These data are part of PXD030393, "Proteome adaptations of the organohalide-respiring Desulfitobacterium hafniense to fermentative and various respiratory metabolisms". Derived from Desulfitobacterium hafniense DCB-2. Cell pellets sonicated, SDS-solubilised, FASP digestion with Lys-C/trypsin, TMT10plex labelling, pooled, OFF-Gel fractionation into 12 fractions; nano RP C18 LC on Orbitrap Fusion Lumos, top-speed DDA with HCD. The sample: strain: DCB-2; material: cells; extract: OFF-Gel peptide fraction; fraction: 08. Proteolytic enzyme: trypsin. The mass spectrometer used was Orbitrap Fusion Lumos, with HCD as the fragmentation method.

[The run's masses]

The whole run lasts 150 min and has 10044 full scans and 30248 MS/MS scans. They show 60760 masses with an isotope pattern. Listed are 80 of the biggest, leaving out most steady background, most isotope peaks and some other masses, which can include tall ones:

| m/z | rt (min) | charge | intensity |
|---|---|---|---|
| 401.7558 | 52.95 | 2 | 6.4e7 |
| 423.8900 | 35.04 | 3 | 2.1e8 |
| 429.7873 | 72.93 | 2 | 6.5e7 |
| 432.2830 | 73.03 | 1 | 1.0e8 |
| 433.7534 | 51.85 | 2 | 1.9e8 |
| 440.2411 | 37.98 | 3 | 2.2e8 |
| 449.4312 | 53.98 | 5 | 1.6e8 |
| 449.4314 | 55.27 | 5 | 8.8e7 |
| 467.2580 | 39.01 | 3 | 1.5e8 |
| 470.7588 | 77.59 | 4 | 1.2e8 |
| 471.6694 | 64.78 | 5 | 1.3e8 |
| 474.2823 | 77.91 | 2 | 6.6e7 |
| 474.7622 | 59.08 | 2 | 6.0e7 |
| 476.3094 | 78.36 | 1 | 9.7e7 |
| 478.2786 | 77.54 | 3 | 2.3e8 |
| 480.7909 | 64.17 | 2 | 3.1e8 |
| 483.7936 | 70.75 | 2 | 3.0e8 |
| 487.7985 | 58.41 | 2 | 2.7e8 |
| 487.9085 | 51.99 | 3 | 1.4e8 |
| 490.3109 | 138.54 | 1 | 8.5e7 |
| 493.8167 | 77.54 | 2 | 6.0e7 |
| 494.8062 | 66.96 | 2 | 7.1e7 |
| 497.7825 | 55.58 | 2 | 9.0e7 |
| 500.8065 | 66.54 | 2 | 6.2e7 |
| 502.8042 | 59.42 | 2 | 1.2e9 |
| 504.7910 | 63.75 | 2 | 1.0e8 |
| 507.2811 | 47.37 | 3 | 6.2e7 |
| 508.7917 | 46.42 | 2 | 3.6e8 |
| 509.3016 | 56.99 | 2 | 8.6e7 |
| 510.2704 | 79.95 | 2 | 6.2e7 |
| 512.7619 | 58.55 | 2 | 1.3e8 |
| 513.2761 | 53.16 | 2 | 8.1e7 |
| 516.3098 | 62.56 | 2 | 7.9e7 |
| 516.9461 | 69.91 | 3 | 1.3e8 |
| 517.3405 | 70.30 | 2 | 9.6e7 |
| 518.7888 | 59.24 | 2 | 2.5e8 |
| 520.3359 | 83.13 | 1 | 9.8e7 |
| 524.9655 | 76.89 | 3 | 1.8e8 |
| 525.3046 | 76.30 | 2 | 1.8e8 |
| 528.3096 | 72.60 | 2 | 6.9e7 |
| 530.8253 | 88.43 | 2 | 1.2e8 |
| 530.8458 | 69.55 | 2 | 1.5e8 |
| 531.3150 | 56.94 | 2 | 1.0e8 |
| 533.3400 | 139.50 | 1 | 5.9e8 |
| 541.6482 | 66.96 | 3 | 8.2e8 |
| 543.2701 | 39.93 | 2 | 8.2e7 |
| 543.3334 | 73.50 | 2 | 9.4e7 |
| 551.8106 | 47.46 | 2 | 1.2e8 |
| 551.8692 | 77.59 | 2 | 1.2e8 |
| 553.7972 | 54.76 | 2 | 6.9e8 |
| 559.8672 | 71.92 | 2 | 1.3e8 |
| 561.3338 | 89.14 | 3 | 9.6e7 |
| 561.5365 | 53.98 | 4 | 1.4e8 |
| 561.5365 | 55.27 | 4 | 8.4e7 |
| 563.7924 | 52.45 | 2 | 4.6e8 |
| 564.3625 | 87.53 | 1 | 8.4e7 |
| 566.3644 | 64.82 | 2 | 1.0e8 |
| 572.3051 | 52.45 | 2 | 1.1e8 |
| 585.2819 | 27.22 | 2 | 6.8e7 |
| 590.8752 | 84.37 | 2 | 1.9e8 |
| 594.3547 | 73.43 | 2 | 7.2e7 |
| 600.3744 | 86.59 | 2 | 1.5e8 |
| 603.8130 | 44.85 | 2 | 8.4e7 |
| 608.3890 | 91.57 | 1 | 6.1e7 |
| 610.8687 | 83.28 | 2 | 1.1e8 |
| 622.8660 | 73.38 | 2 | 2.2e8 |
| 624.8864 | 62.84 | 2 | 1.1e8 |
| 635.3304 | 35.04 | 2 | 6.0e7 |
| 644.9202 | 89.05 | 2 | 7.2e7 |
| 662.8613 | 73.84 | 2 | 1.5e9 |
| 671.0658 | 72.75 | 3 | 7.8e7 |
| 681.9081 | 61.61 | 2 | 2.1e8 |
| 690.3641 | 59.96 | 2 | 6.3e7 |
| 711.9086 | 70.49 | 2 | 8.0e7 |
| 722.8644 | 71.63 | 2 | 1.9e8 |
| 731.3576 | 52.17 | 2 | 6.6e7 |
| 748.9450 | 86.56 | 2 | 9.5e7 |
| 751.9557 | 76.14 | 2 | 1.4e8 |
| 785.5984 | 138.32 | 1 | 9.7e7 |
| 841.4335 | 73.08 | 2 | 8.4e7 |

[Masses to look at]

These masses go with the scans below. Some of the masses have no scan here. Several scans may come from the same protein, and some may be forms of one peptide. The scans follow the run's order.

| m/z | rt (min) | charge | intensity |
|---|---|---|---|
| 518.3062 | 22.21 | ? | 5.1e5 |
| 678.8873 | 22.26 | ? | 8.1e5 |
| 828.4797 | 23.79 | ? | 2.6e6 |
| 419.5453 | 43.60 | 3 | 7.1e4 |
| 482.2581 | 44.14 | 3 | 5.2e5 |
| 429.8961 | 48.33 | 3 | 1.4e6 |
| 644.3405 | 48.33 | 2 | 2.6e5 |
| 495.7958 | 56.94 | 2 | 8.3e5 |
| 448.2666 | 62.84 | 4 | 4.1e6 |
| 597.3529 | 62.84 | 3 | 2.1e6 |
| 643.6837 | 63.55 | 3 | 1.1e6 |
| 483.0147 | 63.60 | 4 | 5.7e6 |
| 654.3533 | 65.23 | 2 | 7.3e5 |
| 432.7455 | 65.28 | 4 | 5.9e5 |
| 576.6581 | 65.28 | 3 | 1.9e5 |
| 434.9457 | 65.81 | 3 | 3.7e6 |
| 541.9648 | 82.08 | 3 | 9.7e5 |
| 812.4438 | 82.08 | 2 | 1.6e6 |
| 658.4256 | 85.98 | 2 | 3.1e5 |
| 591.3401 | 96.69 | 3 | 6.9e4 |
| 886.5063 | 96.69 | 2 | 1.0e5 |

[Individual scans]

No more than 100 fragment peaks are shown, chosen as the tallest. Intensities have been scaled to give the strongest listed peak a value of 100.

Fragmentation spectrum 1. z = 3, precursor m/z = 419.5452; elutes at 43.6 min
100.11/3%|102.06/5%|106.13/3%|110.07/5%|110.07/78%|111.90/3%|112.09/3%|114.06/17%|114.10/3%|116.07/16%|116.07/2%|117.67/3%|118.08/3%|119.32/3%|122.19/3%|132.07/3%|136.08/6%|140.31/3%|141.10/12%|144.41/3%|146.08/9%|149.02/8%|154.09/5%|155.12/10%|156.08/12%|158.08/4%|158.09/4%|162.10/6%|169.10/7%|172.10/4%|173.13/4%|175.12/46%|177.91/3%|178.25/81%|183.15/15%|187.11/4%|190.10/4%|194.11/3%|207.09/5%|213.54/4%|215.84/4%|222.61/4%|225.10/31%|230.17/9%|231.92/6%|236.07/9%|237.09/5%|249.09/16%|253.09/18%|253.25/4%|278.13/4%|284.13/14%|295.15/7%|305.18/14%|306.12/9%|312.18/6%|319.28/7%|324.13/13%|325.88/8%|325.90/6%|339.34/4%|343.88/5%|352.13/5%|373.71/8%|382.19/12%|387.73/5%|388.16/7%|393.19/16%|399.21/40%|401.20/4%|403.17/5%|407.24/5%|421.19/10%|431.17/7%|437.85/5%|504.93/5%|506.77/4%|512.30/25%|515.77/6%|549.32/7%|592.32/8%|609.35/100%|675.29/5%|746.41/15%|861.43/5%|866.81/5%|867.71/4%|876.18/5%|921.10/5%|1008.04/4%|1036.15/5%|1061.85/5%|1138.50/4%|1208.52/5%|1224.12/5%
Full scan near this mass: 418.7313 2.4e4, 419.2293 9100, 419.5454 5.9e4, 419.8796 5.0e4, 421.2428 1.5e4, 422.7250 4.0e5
Assignment: [+42.0106]-ANPADHPLSHR
Confidence: very strong, 99%
Source protein: Ni/Fe-hydrogenase, b-type cytochrome subunit (Dhaf_2741, B8FWF5)
Explained peaks: 110.07 = H immonium, 112.09 = R-NH3 immonium, 114.06 = b1, 158.09 = y1-NH3, 175.12 = y1, 284.13 = PAD internal, 295.15 = y2-NH3, 305.18 = y5 2+, 312.18 = y2, 324.13 = ADH internal, 373.71 = y6 2+, 382.19 = y3-NH3, 399.21 = y3, 421.19 = PADH internal, 512.30 = y4, 592.32 = y5-NH3, 609.35 = y5, 746.41 = y6, 861.43 = y7

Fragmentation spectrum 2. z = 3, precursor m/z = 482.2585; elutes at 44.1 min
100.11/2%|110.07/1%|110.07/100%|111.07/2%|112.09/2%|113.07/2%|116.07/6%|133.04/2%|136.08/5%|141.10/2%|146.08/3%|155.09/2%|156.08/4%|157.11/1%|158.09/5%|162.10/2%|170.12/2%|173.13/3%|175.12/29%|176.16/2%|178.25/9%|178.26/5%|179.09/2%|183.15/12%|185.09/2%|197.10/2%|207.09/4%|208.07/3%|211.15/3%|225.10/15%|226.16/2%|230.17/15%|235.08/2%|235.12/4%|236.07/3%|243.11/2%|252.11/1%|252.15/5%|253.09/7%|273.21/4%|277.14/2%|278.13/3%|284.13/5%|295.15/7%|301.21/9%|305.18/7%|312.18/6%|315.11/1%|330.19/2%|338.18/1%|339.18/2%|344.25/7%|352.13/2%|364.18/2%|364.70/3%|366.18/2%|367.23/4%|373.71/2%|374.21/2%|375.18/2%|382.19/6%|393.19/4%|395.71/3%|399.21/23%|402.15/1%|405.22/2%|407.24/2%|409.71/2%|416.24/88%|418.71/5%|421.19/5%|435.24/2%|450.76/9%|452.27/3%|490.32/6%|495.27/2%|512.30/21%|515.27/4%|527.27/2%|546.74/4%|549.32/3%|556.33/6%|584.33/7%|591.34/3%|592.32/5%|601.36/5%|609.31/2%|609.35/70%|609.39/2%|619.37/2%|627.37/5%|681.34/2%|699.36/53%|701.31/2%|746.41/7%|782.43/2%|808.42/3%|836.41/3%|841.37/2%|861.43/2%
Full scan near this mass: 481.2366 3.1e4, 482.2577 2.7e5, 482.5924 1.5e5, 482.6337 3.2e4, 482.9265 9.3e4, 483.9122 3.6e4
Against scan 1, this peptide measures about 188.14 Da heavier. Recurring here: that scan's y2, y3, y4, y5, y5 2+, y6, y6 2+ and y7.
Assignment: [+229.1629]-AN[+0.9840]PADHPLSHR
Confidence: very strong, 99%
Source protein: Ni/Fe-hydrogenase, b-type cytochrome subunit (Dhaf_2741, B8FWF5)
Explained peaks: 110.07 = H immonium, 112.09 = R-NH3 immonium, 157.11 = y1-H2O, 158.09 = y1-NH3, 175.12 = y1, 183.15 = PL-CO internal, 197.10 = SH-CO internal, 207.09 = SH-H2O internal, 211.15 = PL internal, 225.10 = SH internal, 230.17 = cleaved tag, 235.12 = HP internal, 253.09 = DH internal, 273.21 = a1, 284.13 = N[+0.9840]PA internal, 295.15 = y2-NH3, 301.21 = b1, 305.18 = y5 2+, 312.18 = y2, 338.18 = LSH internal, 364.70 = y6-H2O 2+, 373.71 = y6 2+, 382.19 = y3-NH3, 399.21 = y3, 409.71 = b6-H2O 2+, 416.24 = b2, 418.71 = b6 2+, 421.19 = PADH internal, 435.24 = HPLS internal, 512.30 = y4, 515.27 = y9 2+, 556.33 = a4, 584.33 = b4, 591.34 = y5-H2O, 592.32 = y5-NH3, 609.35 = y5, 681.34 = b5-H2O, 699.36 = b5, 746.41 = y6, 808.42 = a6, 836.41 = b6, 861.43 = y7

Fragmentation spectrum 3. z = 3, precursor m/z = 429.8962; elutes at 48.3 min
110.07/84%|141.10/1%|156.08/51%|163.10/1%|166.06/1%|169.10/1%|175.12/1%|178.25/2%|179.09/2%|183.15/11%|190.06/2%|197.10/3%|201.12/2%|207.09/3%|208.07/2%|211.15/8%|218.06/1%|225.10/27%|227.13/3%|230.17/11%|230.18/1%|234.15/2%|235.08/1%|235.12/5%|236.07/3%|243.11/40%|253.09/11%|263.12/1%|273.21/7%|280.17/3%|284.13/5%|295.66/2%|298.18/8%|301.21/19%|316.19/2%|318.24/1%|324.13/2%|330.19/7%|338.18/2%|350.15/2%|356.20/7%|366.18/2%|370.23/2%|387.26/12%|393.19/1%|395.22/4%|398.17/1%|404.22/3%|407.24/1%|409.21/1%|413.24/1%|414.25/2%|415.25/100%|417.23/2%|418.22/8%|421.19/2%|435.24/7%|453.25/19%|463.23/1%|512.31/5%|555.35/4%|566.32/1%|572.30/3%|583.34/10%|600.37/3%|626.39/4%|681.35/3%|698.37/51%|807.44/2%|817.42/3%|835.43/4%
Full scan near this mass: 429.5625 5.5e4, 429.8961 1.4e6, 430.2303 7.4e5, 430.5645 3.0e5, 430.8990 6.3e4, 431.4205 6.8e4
Assignment: [+229.1629]-ANPADHPLSH
Confidence: very strong, 99%
Source protein: Ni/Fe-hydrogenase, b-type cytochrome subunit (Dhaf_2741, B8FWF5)
Explained peaks: 110.07 = H immonium, 141.10 = PA-CO internal, 156.08 = y1, 169.10 = PA internal, 183.15 = PL-CO internal, 201.12 = LS internal, 211.15 = PL internal, 225.10 = y2-H2O, 227.13 = y4 2+, 230.17 = cleaved tag, 235.12 = HP internal, 243.11 = y2, 253.09 = DH internal, 273.21 = a1, 280.17 = PLS-H2O internal, 284.13 = PAD internal, 295.66 = y5 2+, 298.18 = PLS internal, 301.21 = b1, 324.13 = ADH internal, 338.18 = y3-H2O, 350.15 = DHP internal, 356.20 = y3, 387.26 = a2, 398.17 = NPAD internal, 409.21 = b6-H2O 2+, 415.25 = b2, 418.22 = b6 2+, 421.19 = PADH internal, 435.24 = y4-H2O, 453.25 = y4, 463.23 = DHPL internal, 512.31 = b3, 555.35 = a4, 566.32 = b4-NH3, 572.30 = y5-H2O, 583.34 = b4, 681.35 = b5-NH3, 698.37 = b5, 807.44 = a6, 817.42 = b6-H2O, 835.43 = b6

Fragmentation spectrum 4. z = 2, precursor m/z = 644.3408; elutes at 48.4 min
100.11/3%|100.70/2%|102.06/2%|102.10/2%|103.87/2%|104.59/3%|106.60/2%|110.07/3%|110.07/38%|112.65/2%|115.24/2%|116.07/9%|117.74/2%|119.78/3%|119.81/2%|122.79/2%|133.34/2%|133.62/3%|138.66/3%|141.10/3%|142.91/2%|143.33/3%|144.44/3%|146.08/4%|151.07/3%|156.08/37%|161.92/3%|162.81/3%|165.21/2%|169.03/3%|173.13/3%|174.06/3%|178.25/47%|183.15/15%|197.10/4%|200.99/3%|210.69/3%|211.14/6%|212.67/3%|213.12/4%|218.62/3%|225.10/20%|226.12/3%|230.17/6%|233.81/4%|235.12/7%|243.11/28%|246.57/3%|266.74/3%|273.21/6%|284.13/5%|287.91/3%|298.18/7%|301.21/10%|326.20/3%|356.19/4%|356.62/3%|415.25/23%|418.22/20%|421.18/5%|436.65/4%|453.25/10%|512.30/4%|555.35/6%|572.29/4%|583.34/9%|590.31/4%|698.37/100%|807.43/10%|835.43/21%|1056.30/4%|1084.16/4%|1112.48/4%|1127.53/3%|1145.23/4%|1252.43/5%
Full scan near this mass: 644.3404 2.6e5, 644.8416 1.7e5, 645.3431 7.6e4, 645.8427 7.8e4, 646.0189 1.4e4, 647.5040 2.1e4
Same neutral mass as scan 3, in a different charge state and at about the same time. Recurring here: scan 3's b4, b5, b6, b6 2+, y1, y2, y3 and y4.
Assignment: [+229.1629]-ANPADHPLSH
Confidence: very strong, 99%
Source protein: Ni/Fe-hydrogenase, b-type cytochrome subunit (Dhaf_2741, B8FWF5)
Explained peaks: 110.07 = H immonium, 156.08 = y1, 183.15 = PL-CO internal, 211.14 = PL internal, 225.10 = y2-H2O, 230.17 = cleaved tag, 235.12 = HP internal, 243.11 = y2, 273.21 = a1, 284.13 = PAD internal, 298.18 = PLS internal, 301.21 = b1, 356.19 = y3, 415.25 = b2, 418.22 = b6 2+, 421.18 = PADH internal, 453.25 = y4, 512.30 = b3, 555.35 = a4, 572.29 = y5-H2O, 583.34 = b4, 590.31 = y5, 698.37 = b5, 807.43 = a6, 835.43 = b6

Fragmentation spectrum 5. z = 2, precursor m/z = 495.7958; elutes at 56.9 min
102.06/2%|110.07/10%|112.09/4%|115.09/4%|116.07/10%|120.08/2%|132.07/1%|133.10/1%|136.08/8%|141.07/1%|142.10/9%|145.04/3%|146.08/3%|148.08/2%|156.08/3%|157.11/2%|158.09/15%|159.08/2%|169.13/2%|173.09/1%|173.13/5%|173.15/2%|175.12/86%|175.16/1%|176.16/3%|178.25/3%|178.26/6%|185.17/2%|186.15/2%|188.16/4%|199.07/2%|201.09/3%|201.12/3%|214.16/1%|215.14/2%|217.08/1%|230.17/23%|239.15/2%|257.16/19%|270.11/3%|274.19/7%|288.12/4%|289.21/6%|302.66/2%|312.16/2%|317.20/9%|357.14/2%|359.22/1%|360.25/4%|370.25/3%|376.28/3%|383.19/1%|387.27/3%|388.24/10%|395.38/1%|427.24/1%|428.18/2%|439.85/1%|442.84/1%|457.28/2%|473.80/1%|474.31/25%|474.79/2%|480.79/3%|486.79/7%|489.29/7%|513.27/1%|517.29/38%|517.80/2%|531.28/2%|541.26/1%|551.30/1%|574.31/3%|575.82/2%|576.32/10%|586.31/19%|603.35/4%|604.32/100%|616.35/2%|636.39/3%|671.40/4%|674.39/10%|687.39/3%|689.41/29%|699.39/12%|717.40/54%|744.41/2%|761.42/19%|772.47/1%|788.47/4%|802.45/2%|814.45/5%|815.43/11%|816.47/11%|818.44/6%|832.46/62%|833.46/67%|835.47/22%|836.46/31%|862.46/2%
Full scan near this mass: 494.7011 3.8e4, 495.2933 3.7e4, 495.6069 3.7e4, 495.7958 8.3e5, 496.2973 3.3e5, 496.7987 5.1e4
Assignment: [+229.1629]-SAESIVR
Confidence: very strong, 99%
Source protein: Radical SAM domain protein (Dhaf_3126, B8G088)
Explained peaks: 102.06 = E immonium, 112.09 = R-NH3 immonium, 157.11 = y1-H2O, 158.09 = y1-NH3, 173.09 = AE-CO internal, 173.13 = SI-CO internal, 175.12 = y1, 199.07 = ES-H2O internal, 201.09 = AE internal, 201.12 = SI internal, 217.08 = ES internal, 230.17 = cleaved tag, 257.16 = y2-NH3, 270.11 = AES-H2O internal, 274.19 = y2, 288.12 = AES internal, 289.21 = a1, 317.20 = b1, 360.25 = a2, 370.25 = y3-NH3, 387.27 = y3, 388.24 = b2, 457.28 = y4-NH3, 474.31 = y4, 486.79 = precursor-H2O 2+, 489.29 = a3, 517.29 = b3, 576.32 = a4, 586.31 = b4-H2O, 603.35 = y5, 604.32 = b4, 674.39 = y6, 689.41 = a5, 699.39 = b5-H2O, 717.40 = b5, 788.47 = a6, 816.47 = b6

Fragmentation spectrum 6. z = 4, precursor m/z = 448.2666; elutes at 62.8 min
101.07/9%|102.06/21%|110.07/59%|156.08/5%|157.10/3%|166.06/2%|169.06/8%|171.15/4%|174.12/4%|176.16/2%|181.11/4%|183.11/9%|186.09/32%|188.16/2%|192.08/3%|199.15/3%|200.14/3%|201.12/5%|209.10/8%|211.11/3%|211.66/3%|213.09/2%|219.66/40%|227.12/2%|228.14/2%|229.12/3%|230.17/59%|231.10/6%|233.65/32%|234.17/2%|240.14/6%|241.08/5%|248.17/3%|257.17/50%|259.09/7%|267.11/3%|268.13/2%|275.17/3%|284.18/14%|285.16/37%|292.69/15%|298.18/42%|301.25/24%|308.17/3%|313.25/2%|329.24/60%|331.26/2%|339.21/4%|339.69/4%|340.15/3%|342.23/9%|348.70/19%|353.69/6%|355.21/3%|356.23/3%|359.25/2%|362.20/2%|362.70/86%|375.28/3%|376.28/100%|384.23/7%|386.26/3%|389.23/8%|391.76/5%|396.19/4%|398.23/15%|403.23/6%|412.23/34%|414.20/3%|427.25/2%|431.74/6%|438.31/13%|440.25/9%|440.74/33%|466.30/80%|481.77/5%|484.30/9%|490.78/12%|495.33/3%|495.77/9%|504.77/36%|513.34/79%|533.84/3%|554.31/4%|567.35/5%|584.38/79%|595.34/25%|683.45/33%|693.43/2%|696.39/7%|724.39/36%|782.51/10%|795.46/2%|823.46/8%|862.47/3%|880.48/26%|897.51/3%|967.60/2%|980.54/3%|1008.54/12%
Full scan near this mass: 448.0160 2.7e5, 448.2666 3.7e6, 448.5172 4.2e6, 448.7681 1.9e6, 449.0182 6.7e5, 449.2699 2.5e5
Assignment: [+229.1629]-VHEEVGQVVAHK[+229.1629]
Confidence: very strong, 99%
Source protein: Ketose-bisphosphate aldolase (Dhaf_2625, B8FVE2)
Explained peaks: 101.07 = Q immonium, 102.06 = E immonium, 110.07 = H immonium, 157.10 = VG internal, 171.15 = VV-CO internal, 181.11 = AH-CO internal, 186.09 = GQ internal, 199.15 = VV internal, 200.14 = QV-CO internal, 201.12 = EV-CO internal, 209.10 = AH internal, 211.11 = EV-H2O internal, 228.14 = QV internal, 229.12 = EV internal, 230.17 = cleaved tag, 231.10 = EE-CO internal, 233.65 = b2 2+, 241.08 = EE-H2O internal, 257.17 = y2 2+, 259.09 = EE internal, 267.11 = HE internal, 284.18 = y3-NH3 2+, 285.16 = VGQ internal, 292.69 = y3 2+, 298.18 = b3 2+, 301.25 = a1, 308.17 = VAH internal, 329.24 = b1, 342.23 = y4 2+, 353.69 = b4-H2O 2+, 359.25 = y1-NH3, 362.70 = b4 2+, 376.28 = y1, 384.23 = VGQV internal, 391.76 = y5 2+, 403.23 = b5-H2O 2+, 412.23 = b5 2+, 414.20 = EVGQ internal, 431.74 = b6-H2O 2+, 438.31 = a2, 440.74 = b6 2+, 466.30 = b2, 484.30 = y7 2+, 495.33 = y2-H2O, 495.77 = b7-H2O 2+, 504.77 = b7 2+, 513.34 = y2, 533.84 = y8 2+, 554.31 = b8 2+, 567.35 = a3, 584.38 = y3, 595.34 = b3, 683.45 = y4, 696.39 = a4, 724.39 = b4, 782.51 = y5, 795.46 = a5, 823.46 = b5, 862.47 = b6-H2O, 880.48 = b6, 967.60 = y7, 980.54 = a7, 1008.54 = b7

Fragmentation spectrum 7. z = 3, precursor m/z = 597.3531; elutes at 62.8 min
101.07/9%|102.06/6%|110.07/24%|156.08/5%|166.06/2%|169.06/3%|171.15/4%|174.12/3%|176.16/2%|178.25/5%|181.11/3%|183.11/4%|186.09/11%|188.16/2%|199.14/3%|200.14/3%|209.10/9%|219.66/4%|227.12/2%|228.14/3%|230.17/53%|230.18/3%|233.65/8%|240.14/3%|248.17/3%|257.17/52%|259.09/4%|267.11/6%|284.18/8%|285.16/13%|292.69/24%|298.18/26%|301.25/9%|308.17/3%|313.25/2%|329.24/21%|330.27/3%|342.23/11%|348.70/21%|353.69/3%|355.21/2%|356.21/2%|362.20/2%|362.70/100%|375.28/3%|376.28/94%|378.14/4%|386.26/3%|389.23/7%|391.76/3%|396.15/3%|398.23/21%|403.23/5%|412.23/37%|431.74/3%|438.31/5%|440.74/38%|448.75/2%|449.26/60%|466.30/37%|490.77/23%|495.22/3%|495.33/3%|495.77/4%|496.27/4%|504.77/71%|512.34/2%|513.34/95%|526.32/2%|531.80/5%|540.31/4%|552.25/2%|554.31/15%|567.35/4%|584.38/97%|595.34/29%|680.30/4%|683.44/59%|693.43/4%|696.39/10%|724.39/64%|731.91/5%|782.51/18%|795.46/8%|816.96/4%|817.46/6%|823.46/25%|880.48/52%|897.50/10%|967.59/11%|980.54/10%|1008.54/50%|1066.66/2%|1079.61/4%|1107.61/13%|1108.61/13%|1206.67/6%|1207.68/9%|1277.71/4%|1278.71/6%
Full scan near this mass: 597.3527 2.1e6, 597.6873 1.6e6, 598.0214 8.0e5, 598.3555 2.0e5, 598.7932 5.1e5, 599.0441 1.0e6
Same neutral mass as scan 6, at another charge and at about the same time. The peaks in common include that scan's y2 2+, y3, y3 2+, y4, y4 2+, y5, y5 2+ and y7.
Assignment: [+229.1629]-VHEEVGQVVAHK[+229.1629]
Confidence: very strong, 99%
Source protein: Ketose-bisphosphate aldolase (Dhaf_2625, B8FVE2)
Explained peaks: 101.07 = Q immonium, 102.06 = E immonium, 110.07 = H immonium, 171.15 = VV-CO internal, 181.11 = AH-CO internal, 186.09 = GQ internal, 199.14 = VV internal, 200.14 = QV-CO internal, 209.10 = AH internal, 228.14 = QV internal, 230.17 = cleaved tag, 233.65 = b2 2+, 257.17 = y2 2+, 259.09 = EE internal, 267.11 = HE internal, 284.18 = y3-NH3 2+, 285.16 = VGQ internal, 292.69 = y3 2+, 298.18 = b3 2+, 301.25 = a1, 308.17 = VAH internal, 329.24 = b1, 342.23 = y4 2+, 353.69 = b4-H2O 2+, 362.70 = b4 2+, 376.28 = y1, 378.14 = HEE-H2O internal, 391.76 = y5 2+, 396.15 = HEE internal, 403.23 = b5-H2O 2+, 412.23 = b5 2+, 431.74 = b6-H2O 2+, 438.31 = a2, 440.74 = b6 2+, 466.30 = b2, 495.22 = HEEV internal, 495.33 = y2-H2O, 495.77 = b7-H2O 2+, 496.27 = b7-H2O 2+ iso1, 504.77 = b7 2+, 513.34 = y2, 554.31 = b8 2+, 567.35 = a3, 584.38 = y3, 595.34 = b3, 683.44 = y4, 696.39 = a4, 724.39 = b4, 782.51 = y5, 795.46 = a5, 823.46 = b5, 880.48 = b6, 967.59 = y7, 980.54 = a7, 1008.54 = b7, 1066.66 = y8, 1079.61 = a8, 1107.61 = b8, 1108.61 = b8 iso1, 1206.67 = b9, 1207.68 = b9 iso1, 1277.71 = b10, 1278.71 = b10 iso1

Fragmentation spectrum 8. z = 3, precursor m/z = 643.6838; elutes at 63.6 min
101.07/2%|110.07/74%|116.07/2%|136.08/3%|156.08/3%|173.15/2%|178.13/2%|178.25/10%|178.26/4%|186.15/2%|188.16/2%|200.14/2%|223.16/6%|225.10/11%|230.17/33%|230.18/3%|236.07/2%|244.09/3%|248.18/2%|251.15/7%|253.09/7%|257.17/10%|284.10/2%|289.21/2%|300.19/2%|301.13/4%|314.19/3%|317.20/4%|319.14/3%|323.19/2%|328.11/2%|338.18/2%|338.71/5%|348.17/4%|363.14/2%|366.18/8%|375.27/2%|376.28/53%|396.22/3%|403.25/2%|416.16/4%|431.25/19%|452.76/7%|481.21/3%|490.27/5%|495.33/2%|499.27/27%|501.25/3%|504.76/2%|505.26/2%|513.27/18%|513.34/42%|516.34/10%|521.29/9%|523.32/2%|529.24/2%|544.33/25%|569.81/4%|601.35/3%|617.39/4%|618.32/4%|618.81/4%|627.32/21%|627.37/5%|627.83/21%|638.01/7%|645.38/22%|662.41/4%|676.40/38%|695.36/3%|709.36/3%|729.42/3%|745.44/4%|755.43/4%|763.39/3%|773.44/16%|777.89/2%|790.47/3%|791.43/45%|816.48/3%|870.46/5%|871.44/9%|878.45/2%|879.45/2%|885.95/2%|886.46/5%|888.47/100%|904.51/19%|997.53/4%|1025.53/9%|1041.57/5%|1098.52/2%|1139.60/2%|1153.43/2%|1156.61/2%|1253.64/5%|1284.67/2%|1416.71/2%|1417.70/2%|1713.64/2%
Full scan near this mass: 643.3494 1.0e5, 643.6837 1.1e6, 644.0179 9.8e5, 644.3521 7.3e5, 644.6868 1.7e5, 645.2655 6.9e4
Assignment: [+229.1629]-SNLTQDHLDYHK[+229.1629]
Confidence: very strong, 99%
Source protein: UDP-N-acetylmuramoyl-L-alanyl-D-glutamate--2,6-diaminopimelate ligase (murE, B8FT61)
Explained peaks: 101.07 = Q immonium, 110.07 = H immonium, 136.08 = Y immonium, 223.16 = HL-CO internal, 225.10 = DH-CO internal, 230.17 = cleaved tag, 244.09 = QD internal, 251.15 = HL internal, 253.09 = DH internal, 257.17 = y2 2+, 289.21 = a1, 301.13 = YH internal, 317.20 = b1, 338.71 = y3 2+, 366.18 = DHL internal, 376.28 = y1, 396.22 = y4 2+, 403.25 = a2, 416.16 = DYH internal, 431.25 = b2, 452.76 = y5 2+, 481.21 = DHLD internal, 495.33 = y2-H2O, 513.27 = b7 2+, 513.34 = y2, 516.34 = a3, 521.29 = y6 2+, 529.24 = HLDY internal, 544.33 = b3, 569.81 = b8 2+, 617.39 = a4, 618.32 = b9-H2O 2+, 618.81 = b9-NH3 2+, 627.32 = b9 2+, 627.37 = b4-H2O, 627.83 = b9 2+ iso1, 638.01 = precursor-NH3 3+, 645.38 = b4, 676.40 = y3, 745.44 = a5, 755.43 = b5-H2O, 773.44 = b5, 791.43 = y4, 870.46 = b6-H2O, 871.44 = b6-NH3, 888.47 = b6, 904.51 = y5, 997.53 = a7, 1025.53 = b7, 1041.57 = y6, 1156.61 = y7, 1253.64 = b9, 1284.67 = y8, 1416.71 = b10

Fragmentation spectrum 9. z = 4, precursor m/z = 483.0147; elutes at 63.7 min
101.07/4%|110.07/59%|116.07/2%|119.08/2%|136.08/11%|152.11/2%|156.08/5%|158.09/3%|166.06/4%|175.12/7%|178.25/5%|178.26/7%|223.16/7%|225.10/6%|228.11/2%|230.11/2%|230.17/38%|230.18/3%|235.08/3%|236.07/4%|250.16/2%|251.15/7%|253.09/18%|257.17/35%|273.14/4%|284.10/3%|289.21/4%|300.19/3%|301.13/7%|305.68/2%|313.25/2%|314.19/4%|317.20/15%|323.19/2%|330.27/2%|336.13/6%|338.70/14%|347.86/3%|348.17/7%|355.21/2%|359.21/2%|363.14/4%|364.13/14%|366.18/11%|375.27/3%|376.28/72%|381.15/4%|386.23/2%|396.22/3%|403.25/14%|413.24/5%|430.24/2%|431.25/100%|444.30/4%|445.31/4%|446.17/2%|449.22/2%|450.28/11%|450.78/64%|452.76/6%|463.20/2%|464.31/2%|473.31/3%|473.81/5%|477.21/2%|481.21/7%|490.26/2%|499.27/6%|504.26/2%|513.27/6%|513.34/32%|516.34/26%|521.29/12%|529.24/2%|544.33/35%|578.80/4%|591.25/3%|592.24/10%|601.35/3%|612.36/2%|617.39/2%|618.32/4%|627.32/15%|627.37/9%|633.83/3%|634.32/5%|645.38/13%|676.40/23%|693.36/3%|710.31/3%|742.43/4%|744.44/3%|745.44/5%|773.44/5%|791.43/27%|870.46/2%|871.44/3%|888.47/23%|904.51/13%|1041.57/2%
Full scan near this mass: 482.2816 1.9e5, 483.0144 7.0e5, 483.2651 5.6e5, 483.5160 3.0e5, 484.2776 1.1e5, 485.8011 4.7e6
The same neutral mass as scan 8, at another charge and at about the same time. Shared peaks include scan 8's y3, y3 2+, y4, y4 2+, y5, y5 2+, y6 and y6 2+.
Assignment: [+229.1629]-SNLTQDHLDYHK[+229.1629]
Confidence: very strong, 99%
Source protein: UDP-N-acetylmuramoyl-L-alanyl-D-glutamate--2,6-diaminopimelate ligase (murE, B8FT61)
Explained peaks: 101.07 = Q immonium, 110.07 = H immonium, 136.08 = Y immonium, 223.16 = HL-CO internal, 225.10 = DH-CO internal, 230.11 = TQ internal, 230.17 = cleaved tag, 251.15 = HL internal, 253.09 = DH internal, 257.17 = y2 2+, 273.14 = YH-CO internal, 289.21 = a1, 301.13 = YH internal, 317.20 = b1, 338.70 = y3 2+, 347.86 = y6 3+, 366.18 = DHL internal, 376.28 = y1, 381.15 = QDH internal, 396.22 = y4 2+, 403.25 = a2, 413.24 = b2-H2O, 431.25 = b2, 452.76 = y5 2+, 481.21 = DHLD internal, 504.26 = b7-H2O 2+, 513.27 = b7 2+, 513.34 = y2, 516.34 = a3, 521.29 = y6 2+, 529.24 = HLDY internal, 544.33 = b3, 578.80 = y7 2+, 617.39 = a4, 618.32 = b9-H2O 2+, 627.32 = b9 2+, 627.37 = b4-H2O, 633.83 = y8-H2O 2+, 634.32 = y8-NH3 2+, 645.38 = b4, 676.40 = y3, 693.36 = y9 2+, 745.44 = a5, 773.44 = b5, 791.43 = y4, 870.46 = b6-H2O, 871.44 = b6-NH3, 888.47 = b6, 904.51 = y5, 1041.57 = y6

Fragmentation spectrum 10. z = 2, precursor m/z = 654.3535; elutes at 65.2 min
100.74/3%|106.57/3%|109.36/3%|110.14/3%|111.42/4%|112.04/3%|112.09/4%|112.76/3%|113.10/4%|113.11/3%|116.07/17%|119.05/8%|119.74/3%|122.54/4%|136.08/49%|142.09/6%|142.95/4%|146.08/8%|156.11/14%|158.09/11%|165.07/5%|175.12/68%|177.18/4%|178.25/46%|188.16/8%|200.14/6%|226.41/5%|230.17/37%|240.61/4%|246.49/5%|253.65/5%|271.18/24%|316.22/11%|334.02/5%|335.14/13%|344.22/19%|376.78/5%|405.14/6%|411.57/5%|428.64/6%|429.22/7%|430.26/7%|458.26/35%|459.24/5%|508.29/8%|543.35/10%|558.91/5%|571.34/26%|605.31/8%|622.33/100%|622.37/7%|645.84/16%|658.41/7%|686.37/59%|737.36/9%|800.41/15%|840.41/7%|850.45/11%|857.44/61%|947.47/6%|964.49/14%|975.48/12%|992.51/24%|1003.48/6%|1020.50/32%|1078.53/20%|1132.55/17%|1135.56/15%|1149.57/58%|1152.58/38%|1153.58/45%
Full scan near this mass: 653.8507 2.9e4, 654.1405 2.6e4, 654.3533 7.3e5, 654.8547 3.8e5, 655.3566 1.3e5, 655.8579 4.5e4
Assignment: [+229.1629]-NNLDNGYIR
Confidence: very strong, 99%
Source protein: Branched-chain-amino-acid aminotransferase (ilvE, B8FU94)
Explained peaks: 112.09 = R-NH3 immonium, 136.08 = Y immonium, 158.09 = y1-NH3, 175.12 = y1, 230.17 = cleaved tag, 271.18 = y2-NH3, 316.22 = a1, 335.14 = NGY internal, 344.22 = b1, 430.26 = a2, 458.26 = b2, 508.29 = y4, 543.35 = a3, 571.34 = b3, 605.31 = y5-NH3, 622.33 = y5, 645.84 = precursor-NH3 2+, 686.37 = b4, 737.36 = y6, 800.41 = b5, 840.41 = b6-NH3, 850.45 = y7, 857.44 = b6, 947.47 = y8-NH3, 964.49 = y8, 992.51 = a7, 1003.48 = b7-NH3, 1020.50 = b7

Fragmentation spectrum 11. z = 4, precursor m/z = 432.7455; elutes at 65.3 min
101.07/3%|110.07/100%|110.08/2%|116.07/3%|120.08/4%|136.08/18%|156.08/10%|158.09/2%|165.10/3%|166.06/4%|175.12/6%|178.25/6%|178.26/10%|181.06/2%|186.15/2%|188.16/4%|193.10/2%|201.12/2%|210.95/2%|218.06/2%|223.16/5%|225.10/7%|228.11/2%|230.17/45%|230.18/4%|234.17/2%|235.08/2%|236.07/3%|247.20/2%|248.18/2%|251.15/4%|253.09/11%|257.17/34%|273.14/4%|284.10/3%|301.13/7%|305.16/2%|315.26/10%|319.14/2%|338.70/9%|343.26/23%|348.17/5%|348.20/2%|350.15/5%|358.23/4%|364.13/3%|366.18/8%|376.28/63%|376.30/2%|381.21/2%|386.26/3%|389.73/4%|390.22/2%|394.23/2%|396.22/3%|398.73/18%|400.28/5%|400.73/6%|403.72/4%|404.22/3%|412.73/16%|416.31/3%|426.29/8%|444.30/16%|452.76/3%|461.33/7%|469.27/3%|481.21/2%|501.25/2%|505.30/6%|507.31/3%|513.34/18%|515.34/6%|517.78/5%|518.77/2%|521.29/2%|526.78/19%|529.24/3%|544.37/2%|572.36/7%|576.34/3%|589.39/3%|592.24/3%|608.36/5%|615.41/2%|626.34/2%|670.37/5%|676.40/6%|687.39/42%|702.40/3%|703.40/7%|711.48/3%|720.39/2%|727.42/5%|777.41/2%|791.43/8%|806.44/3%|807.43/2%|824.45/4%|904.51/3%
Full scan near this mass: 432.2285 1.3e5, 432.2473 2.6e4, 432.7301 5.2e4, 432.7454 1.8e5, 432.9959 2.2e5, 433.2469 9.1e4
Relative to scan 8, this peptide measures about 201.08 Da lighter. Recurring here: scan 8's y2 2+, y3, y3 2+, y4, y4 2+, y5, y5 2+ and y6 2+. Moved by the same mass: scan 8's b3 to 343.26 (b1 here), b4 to 444.30 (b2 here), b5 to 572.36 (b3 here), b6 to 687.39 (b4 here), b7 to 824.45 (b5 here).
Assignment: [+229.1629]-LTQDHLDYHK[+229.1629]
Confidence: very strong, 99%
Source protein: UDP-N-acetylmuramoyl-L-alanyl-D-glutamate--2,6-diaminopimelate ligase (murE, B8FT61)
Explained peaks: 101.07 = Q immonium, 110.07 = H immonium, 136.08 = Y immonium, 223.16 = HL-CO internal, 225.10 = DH-CO internal, 230.17 = cleaved tag, 251.15 = HL internal, 253.09 = DH internal, 257.17 = y2 2+, 273.14 = YH-CO internal, 301.13 = YH internal, 315.26 = a1, 338.70 = y3 2+, 343.26 = b1, 366.18 = DHL internal, 376.28 = y1, 396.22 = y4 2+, 403.72 = b5-H2O 2+, 404.22 = b5-NH3 2+, 412.73 = b5 2+, 416.31 = a2, 426.29 = b2-H2O, 444.30 = b2, 452.76 = y5 2+, 469.27 = b6 2+, 481.21 = DHLD internal, 513.34 = y2, 517.78 = b7-H2O 2+, 521.29 = y6 2+, 526.78 = b7 2+, 529.24 = HLDY internal, 544.37 = a3, 572.36 = b3, 670.37 = b4-NH3, 676.40 = y3, 687.39 = b4, 791.43 = y4, 806.44 = b5-H2O, 807.43 = b5-NH3, 824.45 = b5, 904.51 = y5

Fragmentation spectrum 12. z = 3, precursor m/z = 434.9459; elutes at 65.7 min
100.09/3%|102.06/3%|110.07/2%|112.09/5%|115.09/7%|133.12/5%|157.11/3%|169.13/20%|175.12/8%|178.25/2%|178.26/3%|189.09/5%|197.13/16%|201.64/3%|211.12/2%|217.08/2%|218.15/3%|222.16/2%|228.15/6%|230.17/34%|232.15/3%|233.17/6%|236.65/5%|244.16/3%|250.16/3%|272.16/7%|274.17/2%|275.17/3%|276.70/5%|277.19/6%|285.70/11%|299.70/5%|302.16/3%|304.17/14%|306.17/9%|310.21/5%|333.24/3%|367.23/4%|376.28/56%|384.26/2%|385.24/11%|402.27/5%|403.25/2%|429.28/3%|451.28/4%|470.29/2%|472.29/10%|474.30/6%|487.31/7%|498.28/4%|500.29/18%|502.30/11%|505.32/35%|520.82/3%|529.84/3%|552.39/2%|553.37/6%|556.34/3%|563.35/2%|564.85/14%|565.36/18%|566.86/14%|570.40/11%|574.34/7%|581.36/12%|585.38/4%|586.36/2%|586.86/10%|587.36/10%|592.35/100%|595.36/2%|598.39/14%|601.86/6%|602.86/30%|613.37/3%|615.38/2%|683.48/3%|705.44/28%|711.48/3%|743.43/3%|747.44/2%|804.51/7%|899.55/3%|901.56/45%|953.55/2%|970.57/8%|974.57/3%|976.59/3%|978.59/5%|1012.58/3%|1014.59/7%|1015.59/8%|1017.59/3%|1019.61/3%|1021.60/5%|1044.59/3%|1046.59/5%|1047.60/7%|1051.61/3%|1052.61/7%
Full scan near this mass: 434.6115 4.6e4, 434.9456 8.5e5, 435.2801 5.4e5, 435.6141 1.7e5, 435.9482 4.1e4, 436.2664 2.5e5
Assignment: no confident match

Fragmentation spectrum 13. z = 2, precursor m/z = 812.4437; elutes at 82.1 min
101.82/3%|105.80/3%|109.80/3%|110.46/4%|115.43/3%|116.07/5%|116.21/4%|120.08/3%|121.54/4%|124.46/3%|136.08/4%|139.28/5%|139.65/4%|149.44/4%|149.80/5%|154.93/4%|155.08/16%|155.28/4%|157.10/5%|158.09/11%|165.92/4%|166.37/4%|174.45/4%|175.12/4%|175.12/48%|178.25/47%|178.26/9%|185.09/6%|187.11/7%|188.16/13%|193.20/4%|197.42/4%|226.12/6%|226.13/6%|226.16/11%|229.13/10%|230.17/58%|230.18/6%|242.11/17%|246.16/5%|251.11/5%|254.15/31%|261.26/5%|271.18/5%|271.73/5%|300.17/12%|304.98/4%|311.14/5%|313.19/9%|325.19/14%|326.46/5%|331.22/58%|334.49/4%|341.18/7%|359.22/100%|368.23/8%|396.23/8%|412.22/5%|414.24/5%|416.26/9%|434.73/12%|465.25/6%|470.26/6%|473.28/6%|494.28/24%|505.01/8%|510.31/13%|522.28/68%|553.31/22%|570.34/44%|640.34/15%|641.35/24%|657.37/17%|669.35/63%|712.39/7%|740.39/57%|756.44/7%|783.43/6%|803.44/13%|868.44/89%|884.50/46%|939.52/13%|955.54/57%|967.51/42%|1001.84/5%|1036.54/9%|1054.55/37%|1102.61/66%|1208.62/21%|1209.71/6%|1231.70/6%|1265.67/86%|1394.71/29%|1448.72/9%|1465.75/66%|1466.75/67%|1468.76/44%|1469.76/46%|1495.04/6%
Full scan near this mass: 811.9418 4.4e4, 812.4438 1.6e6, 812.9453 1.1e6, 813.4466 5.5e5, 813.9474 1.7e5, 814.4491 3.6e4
Assignment: [+229.1629]-EYFAAGVSPGVAAR
Confidence: very strong, 99%
Source protein: Glutamyl-tRNA(Gln) amidotransferase subunit A (gatA, B8FXM3)
Explained peaks: 120.08 = F immonium, 136.08 = Y immonium, 155.08 = PG internal, 157.10 = GV internal, 158.09 = y1-NH3, 175.12 = y1, 185.09 = SP internal, 187.11 = VS internal, 229.13 = y2-NH3, 230.17 = cleaved tag, 242.11 = SPG internal, 246.16 = y2, 254.15 = PGV internal, 300.17 = y3-NH3, 311.14 = YF internal, 325.19 = PGVA internal, 331.22 = a1, 341.18 = GVSP internal, 359.22 = b1, 396.23 = PGVAA internal, 416.26 = y4, 473.28 = y5, 494.28 = a2, 522.28 = b2, 553.31 = y6-NH3, 570.34 = y6, 640.34 = y7-NH3, 641.35 = a3, 657.37 = y7, 669.35 = b3, 712.39 = a4, 740.39 = b4, 756.44 = y8, 803.44 = precursor-H2O 2+, 868.44 = b6, 884.50 = y10, 939.52 = a7, 955.54 = y11, 967.51 = b7, 1036.54 = b8-H2O, 1054.55 = b8, 1102.61 = y12, 1208.62 = b10, 1265.67 = y13

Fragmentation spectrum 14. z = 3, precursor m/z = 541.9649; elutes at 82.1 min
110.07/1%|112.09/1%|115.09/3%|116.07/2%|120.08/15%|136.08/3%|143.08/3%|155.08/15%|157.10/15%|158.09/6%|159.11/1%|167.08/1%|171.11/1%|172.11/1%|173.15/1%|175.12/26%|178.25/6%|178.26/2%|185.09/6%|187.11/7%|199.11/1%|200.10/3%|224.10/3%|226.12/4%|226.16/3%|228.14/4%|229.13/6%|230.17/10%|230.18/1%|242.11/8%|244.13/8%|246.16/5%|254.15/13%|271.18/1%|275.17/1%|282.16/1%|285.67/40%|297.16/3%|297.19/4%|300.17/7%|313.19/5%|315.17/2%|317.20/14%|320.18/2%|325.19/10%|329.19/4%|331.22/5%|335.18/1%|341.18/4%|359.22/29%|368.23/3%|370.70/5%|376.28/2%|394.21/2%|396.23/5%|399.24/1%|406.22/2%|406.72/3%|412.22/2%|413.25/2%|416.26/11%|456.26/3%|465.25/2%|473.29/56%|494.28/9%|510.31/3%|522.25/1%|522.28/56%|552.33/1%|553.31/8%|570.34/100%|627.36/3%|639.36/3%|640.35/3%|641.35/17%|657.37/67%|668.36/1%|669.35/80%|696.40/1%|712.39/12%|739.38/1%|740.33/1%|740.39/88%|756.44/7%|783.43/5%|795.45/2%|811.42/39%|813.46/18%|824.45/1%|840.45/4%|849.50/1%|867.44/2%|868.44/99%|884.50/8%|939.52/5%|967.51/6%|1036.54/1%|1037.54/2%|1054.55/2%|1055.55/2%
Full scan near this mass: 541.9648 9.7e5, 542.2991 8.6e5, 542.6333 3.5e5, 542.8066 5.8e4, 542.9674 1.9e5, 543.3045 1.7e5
The same neutral mass as scan 13, in a different charge state and at about the same time. Recurring here: that scan's y1, y2, y4, y5, y6, y7, y8 and y10.
Assignment: [+229.1629]-EYFAAGVSPGVAAR
Confidence: very strong, 99%
Source protein: Glutamyl-tRNA(Gln) amidotransferase subunit A (gatA, B8FXM3)
Explained peaks: 112.09 = R-NH3 immonium, 115.09 = AA-CO internal, 120.08 = F immonium, 136.08 = Y immonium, 143.08 = AA internal, 155.08 = PG internal, 157.10 = GV internal, 158.09 = y1-NH3, 159.11 = VS-CO internal, 167.08 = SP-H2O internal, 171.11 = VA internal, 175.12 = y1, 185.09 = SP internal, 187.11 = VS internal, 200.10 = AAG internal, 224.10 = SPG-H2O internal, 226.12 = GVS-H2O internal, 228.14 = AGV internal, 229.13 = y2-NH3, 230.17 = cleaved tag, 242.11 = SPG internal, 244.13 = GVS internal, 246.16 = y2, 254.15 = PGV internal, 285.67 = y6 2+, 300.17 = y3-NH3, 315.17 = AGVS internal, 317.20 = y3, 320.18 = y7-H2O 2+, 325.19 = PGVA internal, 329.19 = y7 2+, 331.22 = a1, 341.18 = GVSP internal, 359.22 = b1, 396.23 = PGVAA internal, 399.24 = y4-NH3, 416.26 = y4, 456.26 = y5-NH3, 473.29 = y5, 494.28 = a2, 522.28 = b2, 553.31 = y6-NH3, 570.34 = y6, 639.36 = y7-H2O, 640.35 = y7-NH3, 641.35 = a3, 657.37 = y7, 669.35 = b3, 712.39 = a4, 740.39 = b4, 756.44 = y8, 783.43 = a5, 795.45 = y9-H2O, 811.42 = b5, 813.46 = y9, 840.45 = a6, 868.44 = b6, 884.50 = y10, 939.52 = a7, 967.51 = b7, 1036.54 = b8-H2O, 1037.54 = b8-H2O iso1, 1054.55 = b8, 1055.55 = b8 iso1

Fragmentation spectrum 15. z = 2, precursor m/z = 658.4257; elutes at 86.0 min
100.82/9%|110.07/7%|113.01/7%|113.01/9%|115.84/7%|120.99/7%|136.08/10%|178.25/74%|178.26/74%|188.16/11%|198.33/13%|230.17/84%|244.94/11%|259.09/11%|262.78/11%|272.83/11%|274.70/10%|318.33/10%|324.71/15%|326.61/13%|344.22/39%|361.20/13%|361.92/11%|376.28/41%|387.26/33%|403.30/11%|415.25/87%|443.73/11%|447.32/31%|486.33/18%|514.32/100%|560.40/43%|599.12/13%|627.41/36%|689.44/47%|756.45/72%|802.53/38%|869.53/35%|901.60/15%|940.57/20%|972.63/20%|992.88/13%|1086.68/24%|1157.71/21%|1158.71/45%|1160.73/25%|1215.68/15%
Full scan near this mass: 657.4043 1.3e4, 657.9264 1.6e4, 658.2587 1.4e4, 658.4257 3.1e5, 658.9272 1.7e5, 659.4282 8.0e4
Assignment: [+229.1629]-NAVIELAK[+229.1629]
Confidence: very strong, 99%
Source protein: Branched-chain-amino-acid aminotransferase (ilvE, B8FU94)
Explained peaks: 230.17 = cleaved tag, 344.22 = b1, 376.28 = y1, 387.26 = a2, 415.25 = b2, 447.32 = y2, 486.33 = a3, 514.32 = b3, 560.40 = y3, 627.41 = b4, 689.44 = y4, 756.45 = b5, 802.53 = y5, 869.53 = b6, 901.60 = y6, 940.57 = b7, 972.63 = y7

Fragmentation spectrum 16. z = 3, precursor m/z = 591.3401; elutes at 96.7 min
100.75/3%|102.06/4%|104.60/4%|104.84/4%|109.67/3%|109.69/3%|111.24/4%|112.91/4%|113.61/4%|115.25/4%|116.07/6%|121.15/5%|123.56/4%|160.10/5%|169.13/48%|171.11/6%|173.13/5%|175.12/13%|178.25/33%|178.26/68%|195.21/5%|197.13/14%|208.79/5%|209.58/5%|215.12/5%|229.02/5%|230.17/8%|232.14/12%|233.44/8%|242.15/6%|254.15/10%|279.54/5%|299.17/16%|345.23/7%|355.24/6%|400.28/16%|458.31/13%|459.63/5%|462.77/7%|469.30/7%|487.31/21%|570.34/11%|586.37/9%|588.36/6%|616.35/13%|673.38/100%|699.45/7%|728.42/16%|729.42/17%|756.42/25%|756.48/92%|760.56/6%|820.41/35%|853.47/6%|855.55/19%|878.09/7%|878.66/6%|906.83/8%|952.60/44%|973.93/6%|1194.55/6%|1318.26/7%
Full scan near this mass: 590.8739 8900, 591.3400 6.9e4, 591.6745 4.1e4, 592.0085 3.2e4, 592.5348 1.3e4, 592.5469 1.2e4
Assignment: [+229.1629]-GLSEGM[+15.9949]PVGLQLIGR
Confidence: very strong, 99%
Source protein: Glutamyl-tRNA(Gln) amidotransferase subunit A (gatA, B8FXM3)
Explained peaks: 102.06 = E immonium, 169.13 = PV-CO internal, 171.11 = GL internal, 175.12 = y1, 197.13 = PV internal, 215.12 = y2-NH3, 230.17 = cleaved tag, 232.14 = y2, 242.15 = LQ internal, 254.15 = PVG internal, 299.17 = GLQ internal, 345.23 = y3, 355.24 = LQL internal, 400.28 = b2, 458.31 = y4, 469.30 = b3-H2O, 487.31 = b3, 586.37 = y5, 588.36 = a4, 616.35 = b4, 673.38 = b5, 699.45 = y6, 756.42 = b6-CH4SO, 756.48 = y7, 820.41 = b6, 853.47 = b7-CH4SO, 855.55 = y8, 952.60 = y9

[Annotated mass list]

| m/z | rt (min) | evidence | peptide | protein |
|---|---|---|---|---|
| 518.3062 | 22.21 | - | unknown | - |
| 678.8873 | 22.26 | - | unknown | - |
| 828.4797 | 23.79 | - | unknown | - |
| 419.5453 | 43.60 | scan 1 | [+42.0106]-ANPADHPLSHR | Ni/Fe-hydrogenase, b-type cytochrome subunit (B8FWF5) |
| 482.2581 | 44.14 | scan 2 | [+229.1629]-AN[+0.9840]PADHPLSHR | Ni/Fe-hydrogenase, b-type cytochrome subunit (B8FWF5) |
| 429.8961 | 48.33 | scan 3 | [+229.1629]-ANPADHPLSH | Ni/Fe-hydrogenase, b-type cytochrome subunit (B8FWF5) |
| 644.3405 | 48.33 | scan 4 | [+229.1629]-ANPADHPLSH | Ni/Fe-hydrogenase, b-type cytochrome subunit (B8FWF5) |
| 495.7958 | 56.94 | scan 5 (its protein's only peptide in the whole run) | [+229.1629]-SAESIVR | Radical SAM domain protein (B8G088) (rests on one peptide) |
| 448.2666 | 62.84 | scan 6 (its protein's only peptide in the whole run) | [+229.1629]-VHEEVGQVVAHK[+229.1629] | Ketose-bisphosphate aldolase (B8FVE2) (rests on one peptide) |
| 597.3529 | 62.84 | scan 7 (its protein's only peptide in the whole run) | [+229.1629]-VHEEVGQVVAHK[+229.1629] | Ketose-bisphosphate aldolase (B8FVE2) (rests on one peptide) |
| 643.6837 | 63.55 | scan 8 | [+229.1629]-SNLTQDHLDYHK[+229.1629] | murE |
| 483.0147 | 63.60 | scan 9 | [+229.1629]-SNLTQDHLDYHK[+229.1629] | murE |
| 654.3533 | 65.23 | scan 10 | [+229.1629]-NNLDNGYIR | ilvE |
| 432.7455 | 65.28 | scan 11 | [+229.1629]-LTQDHLDYHK[+229.1629] | murE |
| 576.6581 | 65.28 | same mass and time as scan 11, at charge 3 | [+229.1629]-LTQDHLDYHK[+229.1629] | murE |
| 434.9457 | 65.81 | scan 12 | unknown | - |
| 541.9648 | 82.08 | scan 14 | [+229.1629]-EYFAAGVSPGVAAR | gatA |
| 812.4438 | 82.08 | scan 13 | [+229.1629]-EYFAAGVSPGVAAR | gatA |
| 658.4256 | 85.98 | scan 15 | [+229.1629]-NAVIELAK[+229.1629] | ilvE |
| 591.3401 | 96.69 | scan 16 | [+229.1629]-GLSEGM[+15.9949]PVGLQLIGR | gatA |
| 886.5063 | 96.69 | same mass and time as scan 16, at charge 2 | [+229.1629]-GLSEGM[+15.9949]PVGLQLIGR | gatA |

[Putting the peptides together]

- Scans 1, 2, 3 and 4: 2 peptides of Ni/Fe-hydrogenase, b-type cytochrome subunit (Dhaf_2741, B8FWF5). These scans cover residues 2-12 of its 207 residues.
- Scans 8, 9 and 11: 2 peptides of UDP-N-acetylmuramoyl-L-alanyl-D-glutamate--2,6-diaminopimelate ligase (murE, B8FT61). These scans cover residues 204-215 of its 495 residues.
- Scans 10 and 15: 2 peptides of Branched-chain-amino-acid aminotransferase (ilvE, B8FU94). These scans cover residues 82-90 and 214-221 of its 293 residues.
- Scans 13, 14 and 16: 2 peptides of Glutamyl-tRNA(Gln) amidotransferase subunit A (gatA, B8FXM3). These scans cover residues 269-282 and 446-460 of its 491 residues.